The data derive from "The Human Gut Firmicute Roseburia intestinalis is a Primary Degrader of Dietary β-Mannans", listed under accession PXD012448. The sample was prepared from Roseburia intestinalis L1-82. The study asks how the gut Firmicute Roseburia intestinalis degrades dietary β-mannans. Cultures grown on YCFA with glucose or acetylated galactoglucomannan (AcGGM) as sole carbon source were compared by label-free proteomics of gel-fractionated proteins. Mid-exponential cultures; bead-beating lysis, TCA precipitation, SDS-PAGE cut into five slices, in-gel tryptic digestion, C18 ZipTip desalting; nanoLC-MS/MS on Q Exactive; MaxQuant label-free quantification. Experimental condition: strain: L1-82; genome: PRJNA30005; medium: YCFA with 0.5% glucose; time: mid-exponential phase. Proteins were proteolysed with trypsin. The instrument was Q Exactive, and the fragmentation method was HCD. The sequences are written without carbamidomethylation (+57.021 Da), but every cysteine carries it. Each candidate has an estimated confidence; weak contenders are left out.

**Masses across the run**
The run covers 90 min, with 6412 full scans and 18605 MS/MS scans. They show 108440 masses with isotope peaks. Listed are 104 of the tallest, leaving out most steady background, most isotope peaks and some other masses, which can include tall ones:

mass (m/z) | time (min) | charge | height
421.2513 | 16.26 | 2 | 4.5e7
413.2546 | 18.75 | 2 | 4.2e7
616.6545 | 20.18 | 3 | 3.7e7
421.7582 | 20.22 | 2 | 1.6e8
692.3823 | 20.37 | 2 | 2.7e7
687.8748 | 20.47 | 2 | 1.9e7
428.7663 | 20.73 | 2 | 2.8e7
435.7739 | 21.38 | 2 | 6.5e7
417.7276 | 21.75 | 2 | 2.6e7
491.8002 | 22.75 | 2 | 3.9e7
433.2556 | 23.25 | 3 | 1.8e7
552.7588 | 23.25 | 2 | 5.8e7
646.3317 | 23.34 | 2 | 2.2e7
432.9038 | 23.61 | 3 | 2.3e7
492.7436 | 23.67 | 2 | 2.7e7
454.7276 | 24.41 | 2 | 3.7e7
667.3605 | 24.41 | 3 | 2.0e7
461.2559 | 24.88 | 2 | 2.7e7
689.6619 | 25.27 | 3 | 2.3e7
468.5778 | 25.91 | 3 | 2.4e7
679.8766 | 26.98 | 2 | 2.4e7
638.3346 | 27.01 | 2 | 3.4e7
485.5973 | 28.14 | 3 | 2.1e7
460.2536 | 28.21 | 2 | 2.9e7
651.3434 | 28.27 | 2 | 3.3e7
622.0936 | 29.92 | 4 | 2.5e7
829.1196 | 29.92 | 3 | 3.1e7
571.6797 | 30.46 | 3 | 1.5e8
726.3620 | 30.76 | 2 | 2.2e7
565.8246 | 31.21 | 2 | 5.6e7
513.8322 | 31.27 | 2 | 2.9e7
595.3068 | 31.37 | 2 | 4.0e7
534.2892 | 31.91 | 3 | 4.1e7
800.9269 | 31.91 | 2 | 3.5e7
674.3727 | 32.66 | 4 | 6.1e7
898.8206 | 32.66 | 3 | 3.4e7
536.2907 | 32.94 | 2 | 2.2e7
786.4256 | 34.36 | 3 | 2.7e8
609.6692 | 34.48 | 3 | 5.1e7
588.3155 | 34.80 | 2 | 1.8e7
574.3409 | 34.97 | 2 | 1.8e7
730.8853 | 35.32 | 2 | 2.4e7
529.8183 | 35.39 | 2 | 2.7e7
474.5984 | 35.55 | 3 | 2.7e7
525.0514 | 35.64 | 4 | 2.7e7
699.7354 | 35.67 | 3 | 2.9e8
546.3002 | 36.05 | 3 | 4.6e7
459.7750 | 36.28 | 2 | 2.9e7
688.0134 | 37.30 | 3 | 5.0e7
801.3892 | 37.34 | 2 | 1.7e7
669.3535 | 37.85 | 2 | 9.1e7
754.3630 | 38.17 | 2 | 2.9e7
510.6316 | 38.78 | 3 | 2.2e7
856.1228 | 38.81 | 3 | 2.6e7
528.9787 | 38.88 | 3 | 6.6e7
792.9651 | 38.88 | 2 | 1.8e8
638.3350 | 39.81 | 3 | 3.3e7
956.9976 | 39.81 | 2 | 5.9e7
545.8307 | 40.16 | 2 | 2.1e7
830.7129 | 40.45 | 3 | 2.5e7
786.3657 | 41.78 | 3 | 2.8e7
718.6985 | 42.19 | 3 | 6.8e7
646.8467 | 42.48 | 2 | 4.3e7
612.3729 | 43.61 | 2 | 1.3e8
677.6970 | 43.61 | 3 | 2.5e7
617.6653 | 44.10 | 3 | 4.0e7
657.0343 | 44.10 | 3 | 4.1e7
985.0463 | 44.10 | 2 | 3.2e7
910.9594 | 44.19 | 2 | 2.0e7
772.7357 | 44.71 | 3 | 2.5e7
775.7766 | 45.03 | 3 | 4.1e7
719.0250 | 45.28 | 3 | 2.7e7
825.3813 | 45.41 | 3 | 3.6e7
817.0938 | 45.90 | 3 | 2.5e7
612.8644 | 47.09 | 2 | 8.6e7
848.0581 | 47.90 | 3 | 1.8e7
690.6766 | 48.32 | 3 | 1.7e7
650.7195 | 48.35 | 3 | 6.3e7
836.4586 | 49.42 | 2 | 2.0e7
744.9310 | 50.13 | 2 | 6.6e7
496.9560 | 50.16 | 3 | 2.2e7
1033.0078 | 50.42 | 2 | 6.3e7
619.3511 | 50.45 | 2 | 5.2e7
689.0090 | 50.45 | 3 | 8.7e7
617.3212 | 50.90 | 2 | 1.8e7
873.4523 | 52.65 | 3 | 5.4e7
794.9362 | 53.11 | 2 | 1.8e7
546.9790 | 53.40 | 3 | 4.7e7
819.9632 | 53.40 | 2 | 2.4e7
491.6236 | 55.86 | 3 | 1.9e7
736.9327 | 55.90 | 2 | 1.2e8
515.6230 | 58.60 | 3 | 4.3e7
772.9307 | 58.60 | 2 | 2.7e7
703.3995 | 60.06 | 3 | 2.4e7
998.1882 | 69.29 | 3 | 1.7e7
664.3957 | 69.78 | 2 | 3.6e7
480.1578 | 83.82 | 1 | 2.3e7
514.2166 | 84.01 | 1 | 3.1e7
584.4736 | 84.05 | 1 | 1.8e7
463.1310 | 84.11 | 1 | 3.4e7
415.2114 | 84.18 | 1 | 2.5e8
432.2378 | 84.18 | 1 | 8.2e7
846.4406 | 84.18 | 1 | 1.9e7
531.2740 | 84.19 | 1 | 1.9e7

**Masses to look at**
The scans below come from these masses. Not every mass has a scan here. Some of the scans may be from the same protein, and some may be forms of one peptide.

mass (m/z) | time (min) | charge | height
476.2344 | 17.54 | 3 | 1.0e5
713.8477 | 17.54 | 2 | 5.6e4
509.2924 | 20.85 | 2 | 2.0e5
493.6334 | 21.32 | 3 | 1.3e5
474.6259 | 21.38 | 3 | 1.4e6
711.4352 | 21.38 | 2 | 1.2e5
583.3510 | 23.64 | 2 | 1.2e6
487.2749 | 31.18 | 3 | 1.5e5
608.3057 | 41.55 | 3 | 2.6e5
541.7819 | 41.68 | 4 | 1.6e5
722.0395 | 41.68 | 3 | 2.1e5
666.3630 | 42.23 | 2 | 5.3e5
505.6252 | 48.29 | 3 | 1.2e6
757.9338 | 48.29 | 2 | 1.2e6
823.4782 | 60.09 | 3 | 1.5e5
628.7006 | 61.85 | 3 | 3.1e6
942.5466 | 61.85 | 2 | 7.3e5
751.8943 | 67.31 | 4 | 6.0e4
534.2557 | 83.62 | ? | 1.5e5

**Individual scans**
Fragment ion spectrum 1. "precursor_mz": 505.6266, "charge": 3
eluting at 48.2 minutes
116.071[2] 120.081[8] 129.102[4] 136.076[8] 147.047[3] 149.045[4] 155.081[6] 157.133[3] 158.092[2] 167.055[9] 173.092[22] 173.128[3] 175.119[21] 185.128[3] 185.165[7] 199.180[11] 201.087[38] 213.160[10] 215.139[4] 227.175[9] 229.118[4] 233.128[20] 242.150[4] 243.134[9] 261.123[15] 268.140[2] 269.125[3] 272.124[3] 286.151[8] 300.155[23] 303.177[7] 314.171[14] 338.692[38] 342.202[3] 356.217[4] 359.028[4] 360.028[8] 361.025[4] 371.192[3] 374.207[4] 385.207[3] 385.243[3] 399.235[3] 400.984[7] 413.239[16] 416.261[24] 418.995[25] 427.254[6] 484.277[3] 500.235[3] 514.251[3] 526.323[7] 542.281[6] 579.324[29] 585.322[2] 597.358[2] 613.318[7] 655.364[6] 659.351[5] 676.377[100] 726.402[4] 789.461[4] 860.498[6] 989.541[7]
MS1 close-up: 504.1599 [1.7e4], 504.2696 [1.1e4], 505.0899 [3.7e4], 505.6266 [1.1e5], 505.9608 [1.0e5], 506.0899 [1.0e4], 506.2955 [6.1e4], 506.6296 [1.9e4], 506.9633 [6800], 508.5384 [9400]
Possible sequences:
1. AEVLIEALPYIQR, 99%
Protein: Acetylglutamate kinase (argB, C7GEI0)
Marked peaks: 136.08 (Imm-Y), 157.13 (internal AL-CO), 158.09 (y1-NH3+), 173.09 (a2+), 175.12 (y1+), 185.13 (internal AL), 185.17 (internal VL-CO), 199.18 (internal LI-CO), 201.09 (b2+), 213.16 (internal VL), 215.14 (internal IE-CO), 227.18 (internal LI), 229.12 (internal EV), 233.13 (internal PY-CO), 242.15 (internal IQ), 243.13 (internal IE), 261.12 (internal PY), 286.15 (y2-NH3+), 300.16 (b3+), 303.18 (y2+), 314.17 (internal IEA), 338.69 (y5++), 342.20 (internal EVL), 356.22 (internal LIE), 374.21 (internal LPY), 385.24 (a4+), 399.24 (y3-NH3+), 413.24 (b4+), 416.26 (y3+), 427.25 (internal LIEA), 526.32 (b5+), 579.32 (y4+), 655.36 (b6+), 659.35 (y5-NH3+), 676.38 (y5+), 726.40 (b7+), 789.46 (y6+), 860.50 (y7+), 989.54 (y8+)

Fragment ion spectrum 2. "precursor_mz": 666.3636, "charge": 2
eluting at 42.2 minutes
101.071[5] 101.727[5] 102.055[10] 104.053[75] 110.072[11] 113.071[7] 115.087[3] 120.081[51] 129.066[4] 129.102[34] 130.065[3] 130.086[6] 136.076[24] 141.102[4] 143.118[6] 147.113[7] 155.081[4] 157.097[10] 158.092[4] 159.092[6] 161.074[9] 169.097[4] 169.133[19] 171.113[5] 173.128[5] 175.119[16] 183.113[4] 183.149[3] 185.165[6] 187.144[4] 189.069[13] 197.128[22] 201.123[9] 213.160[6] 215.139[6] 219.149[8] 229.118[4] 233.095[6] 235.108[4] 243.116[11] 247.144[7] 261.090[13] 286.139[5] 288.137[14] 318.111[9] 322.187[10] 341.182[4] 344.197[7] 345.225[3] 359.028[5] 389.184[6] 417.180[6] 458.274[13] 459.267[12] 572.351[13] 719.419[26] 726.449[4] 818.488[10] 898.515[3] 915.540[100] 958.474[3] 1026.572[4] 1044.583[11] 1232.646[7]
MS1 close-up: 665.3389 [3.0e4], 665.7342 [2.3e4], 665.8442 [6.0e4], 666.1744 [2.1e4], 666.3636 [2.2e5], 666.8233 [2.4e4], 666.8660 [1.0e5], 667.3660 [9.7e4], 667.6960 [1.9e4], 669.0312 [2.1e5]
Possible sequences:
1. VGMEPVFINGLR, 99%
Protein: Acetylglutamate kinase (argB, C7GEI0)
Marked peaks: 102.06 (Imm-E), 104.05 (Imm-M), 120.08 (Imm-F), 129.10 (a2+), 143.12 (internal GL-CO), 157.10 (b2+), 158.09 (y1-NH3+), 161.07 (internal GM-CO), 169.13 (internal PV-CO), 171.11 (internal GL), 175.12 (y1+), 189.07 (internal GM), 197.13 (internal PV), 219.15 (internal VF-CO), 233.10 (internal ME-CO), 247.14 (internal VF), 261.09 (internal ME), 288.14 (b3+), 318.11 (internal GME), 344.20 (internal PVF), 345.23 (y3+), 389.18 (a4+), 417.18 (b4+), 458.27 (y8++), 459.27 (y4+), 572.35 (y5+), 719.42 (y6+), 818.49 (y7+), 898.52 (y8-NH3+), 915.54 (y8+), 1026.57 (y9-H2O+), 1044.58 (y9+), 1232.65 (y11+)

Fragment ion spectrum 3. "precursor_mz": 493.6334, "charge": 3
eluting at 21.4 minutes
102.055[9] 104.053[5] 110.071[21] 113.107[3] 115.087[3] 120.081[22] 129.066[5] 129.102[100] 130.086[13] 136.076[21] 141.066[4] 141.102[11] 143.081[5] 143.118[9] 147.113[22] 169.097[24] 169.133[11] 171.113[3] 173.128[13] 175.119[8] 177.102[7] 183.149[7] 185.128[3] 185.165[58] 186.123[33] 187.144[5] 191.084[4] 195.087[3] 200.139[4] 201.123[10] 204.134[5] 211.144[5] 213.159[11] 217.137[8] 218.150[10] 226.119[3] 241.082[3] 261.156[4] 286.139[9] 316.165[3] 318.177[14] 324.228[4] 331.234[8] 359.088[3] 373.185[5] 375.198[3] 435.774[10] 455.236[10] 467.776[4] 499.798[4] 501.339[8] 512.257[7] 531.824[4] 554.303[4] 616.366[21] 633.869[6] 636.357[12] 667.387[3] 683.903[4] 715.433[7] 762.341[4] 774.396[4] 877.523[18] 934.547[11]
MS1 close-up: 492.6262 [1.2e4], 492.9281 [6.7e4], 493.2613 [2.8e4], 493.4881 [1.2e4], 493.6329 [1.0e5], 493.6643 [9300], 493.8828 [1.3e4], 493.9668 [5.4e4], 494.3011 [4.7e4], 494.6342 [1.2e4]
Possible sequences: no confident match

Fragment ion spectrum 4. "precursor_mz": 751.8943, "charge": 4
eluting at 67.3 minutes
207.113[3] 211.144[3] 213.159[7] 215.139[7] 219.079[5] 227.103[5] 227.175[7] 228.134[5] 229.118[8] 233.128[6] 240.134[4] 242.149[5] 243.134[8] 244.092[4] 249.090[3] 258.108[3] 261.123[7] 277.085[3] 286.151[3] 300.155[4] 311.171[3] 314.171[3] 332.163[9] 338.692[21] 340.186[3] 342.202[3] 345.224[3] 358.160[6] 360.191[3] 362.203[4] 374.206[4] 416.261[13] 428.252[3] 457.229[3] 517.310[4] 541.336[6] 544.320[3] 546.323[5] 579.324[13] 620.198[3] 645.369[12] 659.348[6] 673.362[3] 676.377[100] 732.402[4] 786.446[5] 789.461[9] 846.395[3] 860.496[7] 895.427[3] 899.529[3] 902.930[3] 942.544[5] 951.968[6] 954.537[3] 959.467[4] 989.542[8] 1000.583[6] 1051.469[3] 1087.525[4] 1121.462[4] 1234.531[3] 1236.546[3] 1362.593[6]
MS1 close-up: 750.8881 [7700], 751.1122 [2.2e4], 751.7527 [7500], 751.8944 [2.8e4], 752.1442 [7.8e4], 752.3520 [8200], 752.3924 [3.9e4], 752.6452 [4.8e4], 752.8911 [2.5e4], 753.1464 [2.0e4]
Compared with scan 1, the neutral mass is about 1489.69 Da heavier. Shared peaks include scan 1's y3+, y4+, y5+, y5++, y6+, y7+ and y8+.
Possible sequences:
1. M(ox)EDNNMKELLQKAEVLIEALPYIQR, 98%
Protein: Acetylglutamate kinase (argB, C7GEI0)
Marked peaks: 211.14 (internal LP), 213.16 (internal VL), 215.14 (internal EL-CO), 227.18 (internal LL), 233.13 (internal PY-CO), 242.15 (internal LQ), 243.13 (internal EL), 249.09 (a2+), 261.12 (internal PY), 277.09 (b2+), 286.15 (y2-NH3+), 300.16 (internal AEV), 314.17 (internal IEA), 338.69 (y5++), 342.20 (internal EVL), 374.21 (internal LPY), 416.26 (y3+), 428.25 (internal KAEV), 579.32 (y4+), 620.20 (b5+), 659.35 (y5-NH3+), 676.38 (y5+), 789.46 (y6+), 860.50 (y7+), 895.43 (b15++), 942.54 (y16++), 951.97 (b16++), 989.54 (y8+), 1121.46 (b9+), 1362.59 (b11+)
Likely interfering peptide: DIEVVALAAGSNITLLEQQIR (3+), giving 229.12 (b2+), 358.16 (b3+), 457.23 (b4+), 544.32 (y4+), 673.36 (y5+), 786.45 (y6+), 899.53 (y7+), 1000.58 (y8+)

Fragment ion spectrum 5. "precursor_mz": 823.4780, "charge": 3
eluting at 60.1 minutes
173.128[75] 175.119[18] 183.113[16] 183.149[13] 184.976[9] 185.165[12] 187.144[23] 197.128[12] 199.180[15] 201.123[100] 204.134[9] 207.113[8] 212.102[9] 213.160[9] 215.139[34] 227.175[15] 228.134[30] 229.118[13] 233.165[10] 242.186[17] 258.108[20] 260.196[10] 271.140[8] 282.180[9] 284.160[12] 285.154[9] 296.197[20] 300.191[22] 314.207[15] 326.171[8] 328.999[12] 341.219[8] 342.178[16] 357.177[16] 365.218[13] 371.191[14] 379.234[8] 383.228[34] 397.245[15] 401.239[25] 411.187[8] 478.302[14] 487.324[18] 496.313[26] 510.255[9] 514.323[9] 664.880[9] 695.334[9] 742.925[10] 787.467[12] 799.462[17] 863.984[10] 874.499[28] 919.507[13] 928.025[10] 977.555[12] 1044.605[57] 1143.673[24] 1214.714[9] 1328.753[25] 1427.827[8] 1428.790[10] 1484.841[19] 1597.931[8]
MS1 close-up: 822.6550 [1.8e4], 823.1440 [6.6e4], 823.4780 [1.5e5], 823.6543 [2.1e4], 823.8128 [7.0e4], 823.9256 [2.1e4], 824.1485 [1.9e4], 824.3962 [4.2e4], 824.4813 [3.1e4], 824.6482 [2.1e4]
Possible sequences:
1. SLVTLVQELGVNAVGISGKDGGLLK as its M+1 isotope, 99%
Protein: Acetylglutamate kinase (argB, C7GEI0)
Marked peaks: 173.13 (a2+), 183.11 (b2-H2O+), 185.17 (internal LV-CO), 187.14 (y3++), 197.13 (internal TL-H2O), 199.18 (internal LL-CO), 201.12 (b2+), 213.16 (internal LV), 215.14 (internal TL), 227.18 (internal LL), 228.13 (internal VQ), 242.19 (y2-H2O+), 258.11 (internal QE), 260.20 (y2+), 271.14 (internal GVN), 282.18 (b3-H2O+), 285.15 (internal VNA), 296.20 (internal LVT-H2O), 300.19 (b3+), 314.21 (internal LVT), 341.22 (internal LVQ), 342.18 (internal GVNA), 357.18 (internal VQE), 371.19 (internal QEL), 383.23 (b4-H2O+), 401.24 (b4+), 487.32 (y5+), 496.31 (b5-H2O+), 514.32 (b5+), 664.88 (y14++), 742.93 (y16++), 787.47 (y8+), 799.46 (y17++), 863.98 (y18++), 874.50 (y9+), 919.51 (y19-NH3++), 928.03 (y19++), 977.56 (y20++), 1044.61 (y11+), 1143.67 (y12+), 1214.71 (y13+), 1328.75 (y14+), 1427.83 (y15+), 1484.84 (y16+), 1597.93 (y17+)

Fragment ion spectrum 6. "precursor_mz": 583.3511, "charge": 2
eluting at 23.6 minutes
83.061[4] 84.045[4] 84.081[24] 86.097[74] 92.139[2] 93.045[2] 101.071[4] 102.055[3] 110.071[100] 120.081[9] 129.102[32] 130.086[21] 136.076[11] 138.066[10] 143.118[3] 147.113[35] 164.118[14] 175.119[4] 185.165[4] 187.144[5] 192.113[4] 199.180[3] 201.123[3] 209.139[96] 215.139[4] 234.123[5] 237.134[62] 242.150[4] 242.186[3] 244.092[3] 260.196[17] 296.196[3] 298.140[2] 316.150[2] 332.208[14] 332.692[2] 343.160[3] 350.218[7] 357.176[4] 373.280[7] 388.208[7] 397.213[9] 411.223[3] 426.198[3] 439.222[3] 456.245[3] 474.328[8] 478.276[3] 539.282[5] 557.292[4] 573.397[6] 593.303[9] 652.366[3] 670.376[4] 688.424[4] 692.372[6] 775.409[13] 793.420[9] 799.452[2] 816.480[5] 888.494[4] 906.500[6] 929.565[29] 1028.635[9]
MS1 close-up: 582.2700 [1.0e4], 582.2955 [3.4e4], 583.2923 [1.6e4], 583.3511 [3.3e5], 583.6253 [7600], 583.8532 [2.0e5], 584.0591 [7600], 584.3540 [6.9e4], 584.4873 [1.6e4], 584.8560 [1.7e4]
Possible sequences:
1. HVIQDVTLLK, 99%
Protein: Acetylglutamate kinase (argB, C7GEI0)
Marked peaks: 84.05 (Imm-Q-NH3), 84.08 (Imm-K-NH3), 86.10 (Imm-L/I), 101.07 (Imm-Q), 110.07 (Imm-H), 129.10 (y1-H2O+), 130.09 (y1-NH3+), 147.11 (y1+), 187.14 (internal TL-CO), 201.12 (internal VT), 209.14 (a2+), 215.14 (internal TL), 237.13 (b2+), 242.15 (internal IQ), 242.19 (y2-H2O+), 244.09 (internal QD), 260.20 (y2+), 298.14 (internal DVT-H2O), 316.15 (internal DVT), 332.21 (b3-H2O+), 343.16 (internal QDV), 350.22 (b3+), 357.18 (internal IQD), 373.28 (y3+), 388.21 (b7-H2O++), 397.21 (b7++), 456.25 (internal VIQD), 474.33 (y4+), 478.28 (b4+), 573.40 (y5+), 593.30 (b5+), 688.42 (y6+), 692.37 (b6+), 775.41 (b7-H2O+), 793.42 (b7+), 799.45 (y7-NH3+), 816.48 (y7+), 888.49 (b8-H2O+), 906.50 (b8+), 929.57 (y8+), 1028.64 (y9+)

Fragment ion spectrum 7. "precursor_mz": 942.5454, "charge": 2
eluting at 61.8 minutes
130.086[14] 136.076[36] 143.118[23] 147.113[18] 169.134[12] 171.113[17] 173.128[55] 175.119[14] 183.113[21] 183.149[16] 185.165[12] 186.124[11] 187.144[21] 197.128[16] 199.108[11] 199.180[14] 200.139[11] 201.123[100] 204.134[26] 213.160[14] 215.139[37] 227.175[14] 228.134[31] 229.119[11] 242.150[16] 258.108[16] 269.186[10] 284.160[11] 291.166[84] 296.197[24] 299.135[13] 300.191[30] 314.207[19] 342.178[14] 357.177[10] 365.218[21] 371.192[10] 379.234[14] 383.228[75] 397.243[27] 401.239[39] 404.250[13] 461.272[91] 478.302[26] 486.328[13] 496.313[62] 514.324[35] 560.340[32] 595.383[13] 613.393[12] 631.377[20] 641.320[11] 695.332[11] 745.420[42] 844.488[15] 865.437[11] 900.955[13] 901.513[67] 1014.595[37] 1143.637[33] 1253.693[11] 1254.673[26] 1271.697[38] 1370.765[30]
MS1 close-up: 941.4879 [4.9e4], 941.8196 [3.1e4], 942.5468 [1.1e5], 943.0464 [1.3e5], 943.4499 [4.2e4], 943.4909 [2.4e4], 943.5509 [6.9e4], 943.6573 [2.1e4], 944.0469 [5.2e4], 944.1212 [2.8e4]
Possible sequences:
1. SLVTLVQELGVNAVGISGK, 99%
Protein: Acetylglutamate kinase (argB, C7GEI0)
Marked peaks: 130.09 (y1-NH3+), 143.12 (internal LG-CO), 147.11 (y1+), 171.11 (internal LG), 173.13 (a2+), 183.11 (b2-H2O+), 185.17 (internal LV-CO), 186.12 (y2-H2O+), 187.14 (internal TL-CO), 197.13 (internal TL-H2O), 200.14 (internal VQ-CO), 201.12 (b2+), 204.13 (y2+), 213.16 (internal LV), 215.14 (internal TL), 228.13 (internal VQ), 258.11 (internal QE), 291.17 (y3+), 296.20 (internal LVT-H2O), 300.19 (b3+), 314.21 (internal LVT), 342.18 (internal GVNA), 357.18 (internal VQE), 371.19 (internal QEL), 383.23 (b4-H2O+), 401.24 (b4+), 404.25 (y4+), 461.27 (y5+), 486.33 (a5+), 496.31 (b5-H2O+), 514.32 (b5+), 560.34 (y6+), 595.38 (b6-H2O+), 613.39 (b6+), 631.38 (y7+), 745.42 (y8+), 844.49 (y9+), 901.51 (y10+), 1014.60 (y11+), 1143.64 (y12+), 1254.67 (y13-NH3+), 1271.70 (y13+), 1370.77 (y14+)

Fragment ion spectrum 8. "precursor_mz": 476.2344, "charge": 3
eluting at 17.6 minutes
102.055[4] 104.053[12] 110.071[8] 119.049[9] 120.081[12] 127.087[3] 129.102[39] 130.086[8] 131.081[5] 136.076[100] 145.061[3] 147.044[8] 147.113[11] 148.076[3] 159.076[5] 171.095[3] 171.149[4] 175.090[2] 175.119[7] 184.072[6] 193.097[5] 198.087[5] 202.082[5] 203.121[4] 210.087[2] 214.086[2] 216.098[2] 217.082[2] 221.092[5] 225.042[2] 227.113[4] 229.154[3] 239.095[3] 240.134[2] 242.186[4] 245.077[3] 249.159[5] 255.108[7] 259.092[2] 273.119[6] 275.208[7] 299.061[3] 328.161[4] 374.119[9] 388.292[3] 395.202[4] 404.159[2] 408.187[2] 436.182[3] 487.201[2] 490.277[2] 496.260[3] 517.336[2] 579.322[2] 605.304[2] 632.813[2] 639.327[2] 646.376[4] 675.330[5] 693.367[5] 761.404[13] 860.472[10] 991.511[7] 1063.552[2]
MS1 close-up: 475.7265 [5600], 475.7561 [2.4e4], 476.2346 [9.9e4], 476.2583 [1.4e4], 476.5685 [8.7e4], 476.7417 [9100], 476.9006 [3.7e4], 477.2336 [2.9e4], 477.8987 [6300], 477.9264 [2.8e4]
Possible sequences:
1. YGGSAMVDEELKK, 99%
Protein: Acetylglutamate kinase (argB, C7GEI0)
Marked peaks: 102.06 (Imm-E), 104.05 (Imm-M), 129.10 (y1-H2O+), 130.09 (y1-NH3+), 131.08 (internal SA-CO), 136.08 (Imm-Y), 145.06 (internal GS), 147.11 (y1+), 159.08 (internal SA), 184.07 (internal GGS-H2O), 193.10 (a2+), 198.09 (internal GSA-H2O), 202.08 (internal GGS), 216.10 (internal GSA), 217.08 (internal DE-CO), 221.09 (b2+), 242.19 (internal LK), 245.08 (internal DE), 259.09 (internal EE), 273.12 (internal GGSA), 275.21 (y2+), 374.12 (internal DEE), 388.29 (y3+), 408.19 (a5+), 436.18 (b5+), 487.20 (internal DEEL), 496.26 (y8++), 517.34 (y4+), 646.38 (y5+), 761.40 (y6+), 860.47 (y7+), 991.51 (y8+)

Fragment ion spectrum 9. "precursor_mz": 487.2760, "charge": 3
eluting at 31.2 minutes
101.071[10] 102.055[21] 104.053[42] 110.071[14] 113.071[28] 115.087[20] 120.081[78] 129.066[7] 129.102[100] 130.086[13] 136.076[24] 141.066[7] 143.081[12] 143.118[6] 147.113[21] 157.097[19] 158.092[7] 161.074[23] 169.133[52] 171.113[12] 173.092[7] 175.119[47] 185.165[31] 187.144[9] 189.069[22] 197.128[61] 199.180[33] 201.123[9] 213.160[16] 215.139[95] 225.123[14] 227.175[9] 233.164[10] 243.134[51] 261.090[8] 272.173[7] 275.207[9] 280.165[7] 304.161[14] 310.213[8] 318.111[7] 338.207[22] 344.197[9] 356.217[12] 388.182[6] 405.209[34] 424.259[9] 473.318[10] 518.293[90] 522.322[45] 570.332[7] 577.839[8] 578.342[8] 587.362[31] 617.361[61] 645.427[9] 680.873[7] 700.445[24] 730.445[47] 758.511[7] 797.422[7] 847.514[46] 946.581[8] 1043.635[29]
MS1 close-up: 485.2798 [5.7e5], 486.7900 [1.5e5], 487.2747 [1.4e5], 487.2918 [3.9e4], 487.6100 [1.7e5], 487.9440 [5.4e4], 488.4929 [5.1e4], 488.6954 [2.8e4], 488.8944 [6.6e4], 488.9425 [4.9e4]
Against scan 2, this peptide measures about 128.09 Da heavier. Recurring here: that scan's b2+. Shifted by that mass: scan 2's y3+ to 473.32 (y4+ here), y4+ to 587.36 (y5+ here), y5+ to 700.45 (y6+ here), y6+ to 847.51 (y7+ here), y7+ to 946.58 (y8+ here).
Possible sequences:
1. VGMEPVFINGLRK, 99%
Protein: Acetylglutamate kinase (argB, C7GEI0)
Marked peaks: 102.06 (Imm-E), 104.05 (Imm-M), 120.08 (Imm-F), 129.10 (a2+), 130.09 (y1-NH3+), 147.11 (y1+), 157.10 (b2+), 318.11 (internal GME), 344.20 (internal PVF), 424.26 (y7++), 473.32 (y4+), 522.32 (y9++), 570.33 (y5-NH3+), 577.84 (y10-H2O++), 578.34 (y10-H2O++ isotope), 587.36 (y5+), 680.87 (y12++), 700.45 (y6+), 847.51 (y7+), 946.58 (y8+), 1043.64 (y9+)

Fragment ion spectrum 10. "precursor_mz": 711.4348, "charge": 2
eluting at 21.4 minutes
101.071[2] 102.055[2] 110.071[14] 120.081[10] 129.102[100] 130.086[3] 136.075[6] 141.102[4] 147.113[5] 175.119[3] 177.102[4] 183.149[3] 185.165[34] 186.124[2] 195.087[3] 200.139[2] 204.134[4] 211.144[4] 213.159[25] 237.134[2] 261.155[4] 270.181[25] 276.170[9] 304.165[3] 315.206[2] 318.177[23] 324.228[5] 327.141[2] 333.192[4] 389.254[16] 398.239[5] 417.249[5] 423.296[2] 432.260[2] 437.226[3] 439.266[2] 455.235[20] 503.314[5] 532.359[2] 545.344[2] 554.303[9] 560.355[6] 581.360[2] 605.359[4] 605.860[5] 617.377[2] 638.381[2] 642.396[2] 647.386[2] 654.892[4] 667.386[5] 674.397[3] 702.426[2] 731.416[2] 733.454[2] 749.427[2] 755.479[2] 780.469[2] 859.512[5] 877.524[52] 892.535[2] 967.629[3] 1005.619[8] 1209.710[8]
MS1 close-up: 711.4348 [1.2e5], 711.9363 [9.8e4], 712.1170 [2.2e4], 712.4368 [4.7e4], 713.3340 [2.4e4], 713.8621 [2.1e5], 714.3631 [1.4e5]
Possible sequences:
1. LVGFKPIIVHGGGK, 99%
Protein: Acetylglutamate kinase (argB, C7GEI0)
Marked peaks: 110.07 (Imm-H), 120.08 (Imm-F), 129.10 (y1-H2O+), 130.09 (y1-NH3+), 147.11 (y1+), 183.15 (internal PI-CO), 185.17 (a2+), 186.12 (y2-H2O+), 195.09 (internal HG), 204.13 (y2+), 211.14 (internal PI), 213.16 (b2+), 237.13 (internal VH), 261.16 (y3+), 270.18 (b3+), 276.17 (internal FK), 304.17 (internal VGF), 318.18 (y4+), 324.23 (internal PII), 333.19 (internal GFK), 389.25 (a4+), 417.25 (b4+), 423.30 (internal PIIV), 432.26 (internal VGFK), 439.27 (y9++), 455.24 (y5+), 503.31 (y10++), 545.34 (b5+), 554.30 (y6+), 560.36 (internal PIIVH), 581.36 (b11++), 605.36 (y12++), 605.86 (y12++ isotope), 617.38 (internal PIIVHG), 638.38 (b13++), 642.40 (b6+), 654.89 (y13++), 667.39 (y7+), 702.43 (p-H2O++), 755.48 (b7+), 780.47 (y8+), 877.52 (y9+), 967.63 (b9+), 1005.62 (y10+), 1209.71 (y12+)

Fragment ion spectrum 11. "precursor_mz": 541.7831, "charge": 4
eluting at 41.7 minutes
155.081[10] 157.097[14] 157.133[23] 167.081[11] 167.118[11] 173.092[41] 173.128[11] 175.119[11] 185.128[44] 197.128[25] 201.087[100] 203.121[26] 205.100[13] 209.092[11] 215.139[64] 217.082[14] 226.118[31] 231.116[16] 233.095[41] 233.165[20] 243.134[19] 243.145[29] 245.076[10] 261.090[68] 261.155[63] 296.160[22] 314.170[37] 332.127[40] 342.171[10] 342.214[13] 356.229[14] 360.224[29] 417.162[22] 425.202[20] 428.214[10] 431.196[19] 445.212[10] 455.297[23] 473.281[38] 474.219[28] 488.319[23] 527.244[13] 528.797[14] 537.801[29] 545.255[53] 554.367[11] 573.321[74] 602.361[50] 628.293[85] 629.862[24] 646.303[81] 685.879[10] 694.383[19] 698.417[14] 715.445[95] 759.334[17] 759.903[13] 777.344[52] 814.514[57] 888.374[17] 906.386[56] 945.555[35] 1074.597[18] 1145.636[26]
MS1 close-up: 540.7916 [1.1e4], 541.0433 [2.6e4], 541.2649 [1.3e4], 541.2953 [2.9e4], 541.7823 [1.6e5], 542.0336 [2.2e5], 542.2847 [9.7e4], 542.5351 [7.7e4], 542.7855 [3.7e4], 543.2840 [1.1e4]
Possible sequences:
1. KTDEATMEIAEMVLNKVNK, 99%
Protein: Acetylglutamate kinase (argB, C7GEI0)
Marked peaks: 157.13 (internal IA-CO), 173.09 (b3++), 185.13 (internal IA), 201.09 (internal EA), 203.12 (internal MV-CO), 205.10 (internal TM-CO), 215.14 (internal EI-CO), 217.08 (internal TD), 231.12 (internal MV), 233.10 (internal TM), 243.13 (internal EI), 243.15 (y2-H2O+), 245.08 (internal DE), 261.09 (internal ME), 261.16 (y2+), 296.16 (internal EIA-H2O), 314.17 (internal EIA), 332.13 (internal AEM), 342.21 (y3-H2O+), 356.23 (internal LNK), 360.22 (y3+), 417.16 (internal TDEA), 431.20 (internal AEMV), 445.21 (internal MEIA), 455.30 (internal VLNK), 473.28 (y8++), 474.22 (b4+), 488.32 (y4+), 527.24 (b5-H2O+), 528.80 (y9-H2O++), 537.80 (y9++), 545.26 (b5+), 573.32 (y10++), 602.36 (y5+), 628.29 (b6-H2O+), 629.86 (y11++), 646.30 (b6+), 694.38 (y12++), 698.42 (y6-NH3+), 715.45 (y6+), 759.33 (b7-H2O+), 759.90 (y13++), 777.34 (b7+), 814.51 (y7+), 888.37 (b8-H2O+), 906.39 (b8+), 945.56 (y8+), 1074.60 (y9+), 1145.64 (y10+)

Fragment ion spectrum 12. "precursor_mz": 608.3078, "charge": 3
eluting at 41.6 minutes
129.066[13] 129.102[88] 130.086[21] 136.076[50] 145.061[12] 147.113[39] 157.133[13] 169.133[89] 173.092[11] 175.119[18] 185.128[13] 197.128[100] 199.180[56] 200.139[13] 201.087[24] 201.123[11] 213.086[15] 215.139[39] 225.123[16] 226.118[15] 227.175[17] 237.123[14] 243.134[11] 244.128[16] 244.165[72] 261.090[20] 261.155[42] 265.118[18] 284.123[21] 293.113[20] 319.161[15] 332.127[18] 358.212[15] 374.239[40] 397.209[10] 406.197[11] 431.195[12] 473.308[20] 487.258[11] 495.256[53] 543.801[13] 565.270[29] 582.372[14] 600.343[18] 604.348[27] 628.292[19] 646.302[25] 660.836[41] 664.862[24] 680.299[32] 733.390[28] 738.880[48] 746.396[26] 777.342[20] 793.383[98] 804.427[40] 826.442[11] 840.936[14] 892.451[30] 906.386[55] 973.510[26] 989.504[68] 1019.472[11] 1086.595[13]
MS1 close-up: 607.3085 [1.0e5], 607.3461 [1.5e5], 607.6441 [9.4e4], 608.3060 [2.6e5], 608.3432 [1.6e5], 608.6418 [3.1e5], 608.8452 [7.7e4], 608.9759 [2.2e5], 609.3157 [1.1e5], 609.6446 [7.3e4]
Relative to scan 11, this peptide measures about 341.20 Da lighter. Recurring here: that scan's b3++, b6+, b7+, b8+ and y2+. Shifted by that mass: scan 11's y4+ to 147.11 (y1+ here), y6+ to 374.24 (y3+ here), y7+ to 473.31 (y4+ here), y8+ to 604.35 (y5+ here), y9+ to 733.39 (y6+ here).
Possible sequences:
1. KTDEATMEIAEMVLNK, 99%
Protein: Acetylglutamate kinase (argB, C7GEI0)
Marked peaks: 129.10 (y1-H2O+), 130.09 (y1-NH3+), 147.11 (y1+), 173.09 (b3++), 244.13 (y2-NH3+), 261.16 (y2+), 332.13 (internal AEM), 374.24 (y3+), 431.20 (internal AEMV), 473.31 (y4+), 604.35 (y5+), 628.29 (b6-H2O+), 646.30 (b6+), 733.39 (y6+), 777.34 (b7+), 804.43 (y7+), 906.39 (b8+), 1019.47 (b9+)
Likely interfering peptide: ILPVIDNFER (2+), giving 175.12 (y1+), 227.18 (b2+), 565.27 (y4+), 680.30 (y5+), 793.38 (y6+), 892.45 (y7+), 989.50 (y8+)

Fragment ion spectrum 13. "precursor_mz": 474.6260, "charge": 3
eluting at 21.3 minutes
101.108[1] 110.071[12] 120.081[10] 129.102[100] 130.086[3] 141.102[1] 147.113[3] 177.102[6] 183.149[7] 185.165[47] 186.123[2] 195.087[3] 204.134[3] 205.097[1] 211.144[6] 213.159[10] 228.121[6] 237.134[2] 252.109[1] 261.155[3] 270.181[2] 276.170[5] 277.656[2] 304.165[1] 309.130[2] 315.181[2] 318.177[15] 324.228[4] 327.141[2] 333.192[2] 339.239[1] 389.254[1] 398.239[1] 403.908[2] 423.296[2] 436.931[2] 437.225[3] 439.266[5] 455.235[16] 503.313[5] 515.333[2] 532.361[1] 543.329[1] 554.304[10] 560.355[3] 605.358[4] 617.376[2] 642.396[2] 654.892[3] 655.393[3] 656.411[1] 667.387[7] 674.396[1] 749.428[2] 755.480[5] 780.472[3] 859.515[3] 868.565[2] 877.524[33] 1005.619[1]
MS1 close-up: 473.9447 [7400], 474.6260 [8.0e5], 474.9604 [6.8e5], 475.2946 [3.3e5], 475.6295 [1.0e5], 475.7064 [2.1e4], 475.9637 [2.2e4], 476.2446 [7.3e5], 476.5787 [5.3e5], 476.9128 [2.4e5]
The same neutral mass as scan 10, at another charge and at about the same time. Recurring here: that scan's y7+, y8+, y9+, y9++, y10+, y10++, y12++ and y13++.
Possible sequences:
1. LVGFKPIIVHGGGK, 99%
Protein: Acetylglutamate kinase (argB, C7GEI0)
Marked peaks: 101.11 (Imm-K), 110.07 (Imm-H), 120.08 (Imm-F), 129.10 (y1-H2O+), 130.09 (y1-NH3+), 147.11 (y1+), 177.10 (internal GF-CO), 183.15 (internal PI-CO), 185.17 (a2+), 186.12 (y2-H2O+), 195.09 (internal HG), 204.13 (y2+), 205.10 (internal GF), 211.14 (internal PI), 213.16 (b2+), 228.12 (y5++), 237.13 (internal VH), 252.11 (internal HGG), 261.16 (y3+), 270.18 (b3+), 276.17 (internal FK), 277.66 (y6++), 304.17 (internal VGF), 309.13 (internal HGGG), 318.18 (y4+), 324.23 (internal PII), 333.19 (internal GFK), 339.24 (internal KPI), 403.91 (y12+++), 423.30 (internal PIIV), 436.93 (y13+++), 439.27 (y9++), 455.24 (y5+), 503.31 (y10++), 554.30 (y6+), 560.36 (internal PIIVH), 605.36 (y12++), 617.38 (internal PIIVHG), 642.40 (b6+), 654.89 (y13++), 655.39 (y13++ isotope), 667.39 (y7+), 755.48 (b7+), 780.47 (y8+), 868.57 (b8+), 877.52 (y9+), 1005.62 (y10+)

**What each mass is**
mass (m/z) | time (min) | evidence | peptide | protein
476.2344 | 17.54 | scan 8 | YGGSAMVDEELKK | argB
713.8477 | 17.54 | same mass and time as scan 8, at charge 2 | YGGSAMVDEELKK | argB
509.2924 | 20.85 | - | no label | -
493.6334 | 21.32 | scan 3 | no label | -
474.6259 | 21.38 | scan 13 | LVGFKPIIVHGGGK | argB
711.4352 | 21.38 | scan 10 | LVGFKPIIVHGGGK | argB
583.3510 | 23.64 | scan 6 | HVIQDVTLLK | argB
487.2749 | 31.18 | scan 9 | VGMEPVFINGLRK | argB
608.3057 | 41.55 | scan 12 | KTDEATMEIAEMVLNK | argB
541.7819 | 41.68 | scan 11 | KTDEATMEIAEMVLNKVNK | argB
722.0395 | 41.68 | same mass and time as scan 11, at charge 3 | KTDEATMEIAEMVLNKVNK | argB
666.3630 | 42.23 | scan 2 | VGMEPVFINGLR | argB
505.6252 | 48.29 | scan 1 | AEVLIEALPYIQR | argB
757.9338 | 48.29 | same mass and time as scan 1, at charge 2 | AEVLIEALPYIQR | argB
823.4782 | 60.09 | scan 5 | SLVTLVQELGVNAVGISGKDGGLLK as its M+1 isotope | argB
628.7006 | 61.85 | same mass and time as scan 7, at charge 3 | SLVTLVQELGVNAVGISGK | argB
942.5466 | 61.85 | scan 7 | SLVTLVQELGVNAVGISGK | argB
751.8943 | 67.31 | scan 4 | M(ox)EDNNMKELLQKAEVLIEALPYIQR | argB
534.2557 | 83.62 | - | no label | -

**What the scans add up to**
- Scans 1, 2, 4, 5, 6, 7, 8, 9, 10, 11, 12 and 13: 11 peptides of Acetylglutamate kinase (argB, C7GEI0). These scans cover residues 1-25, 35-71 and 80-135 of its 299 residues.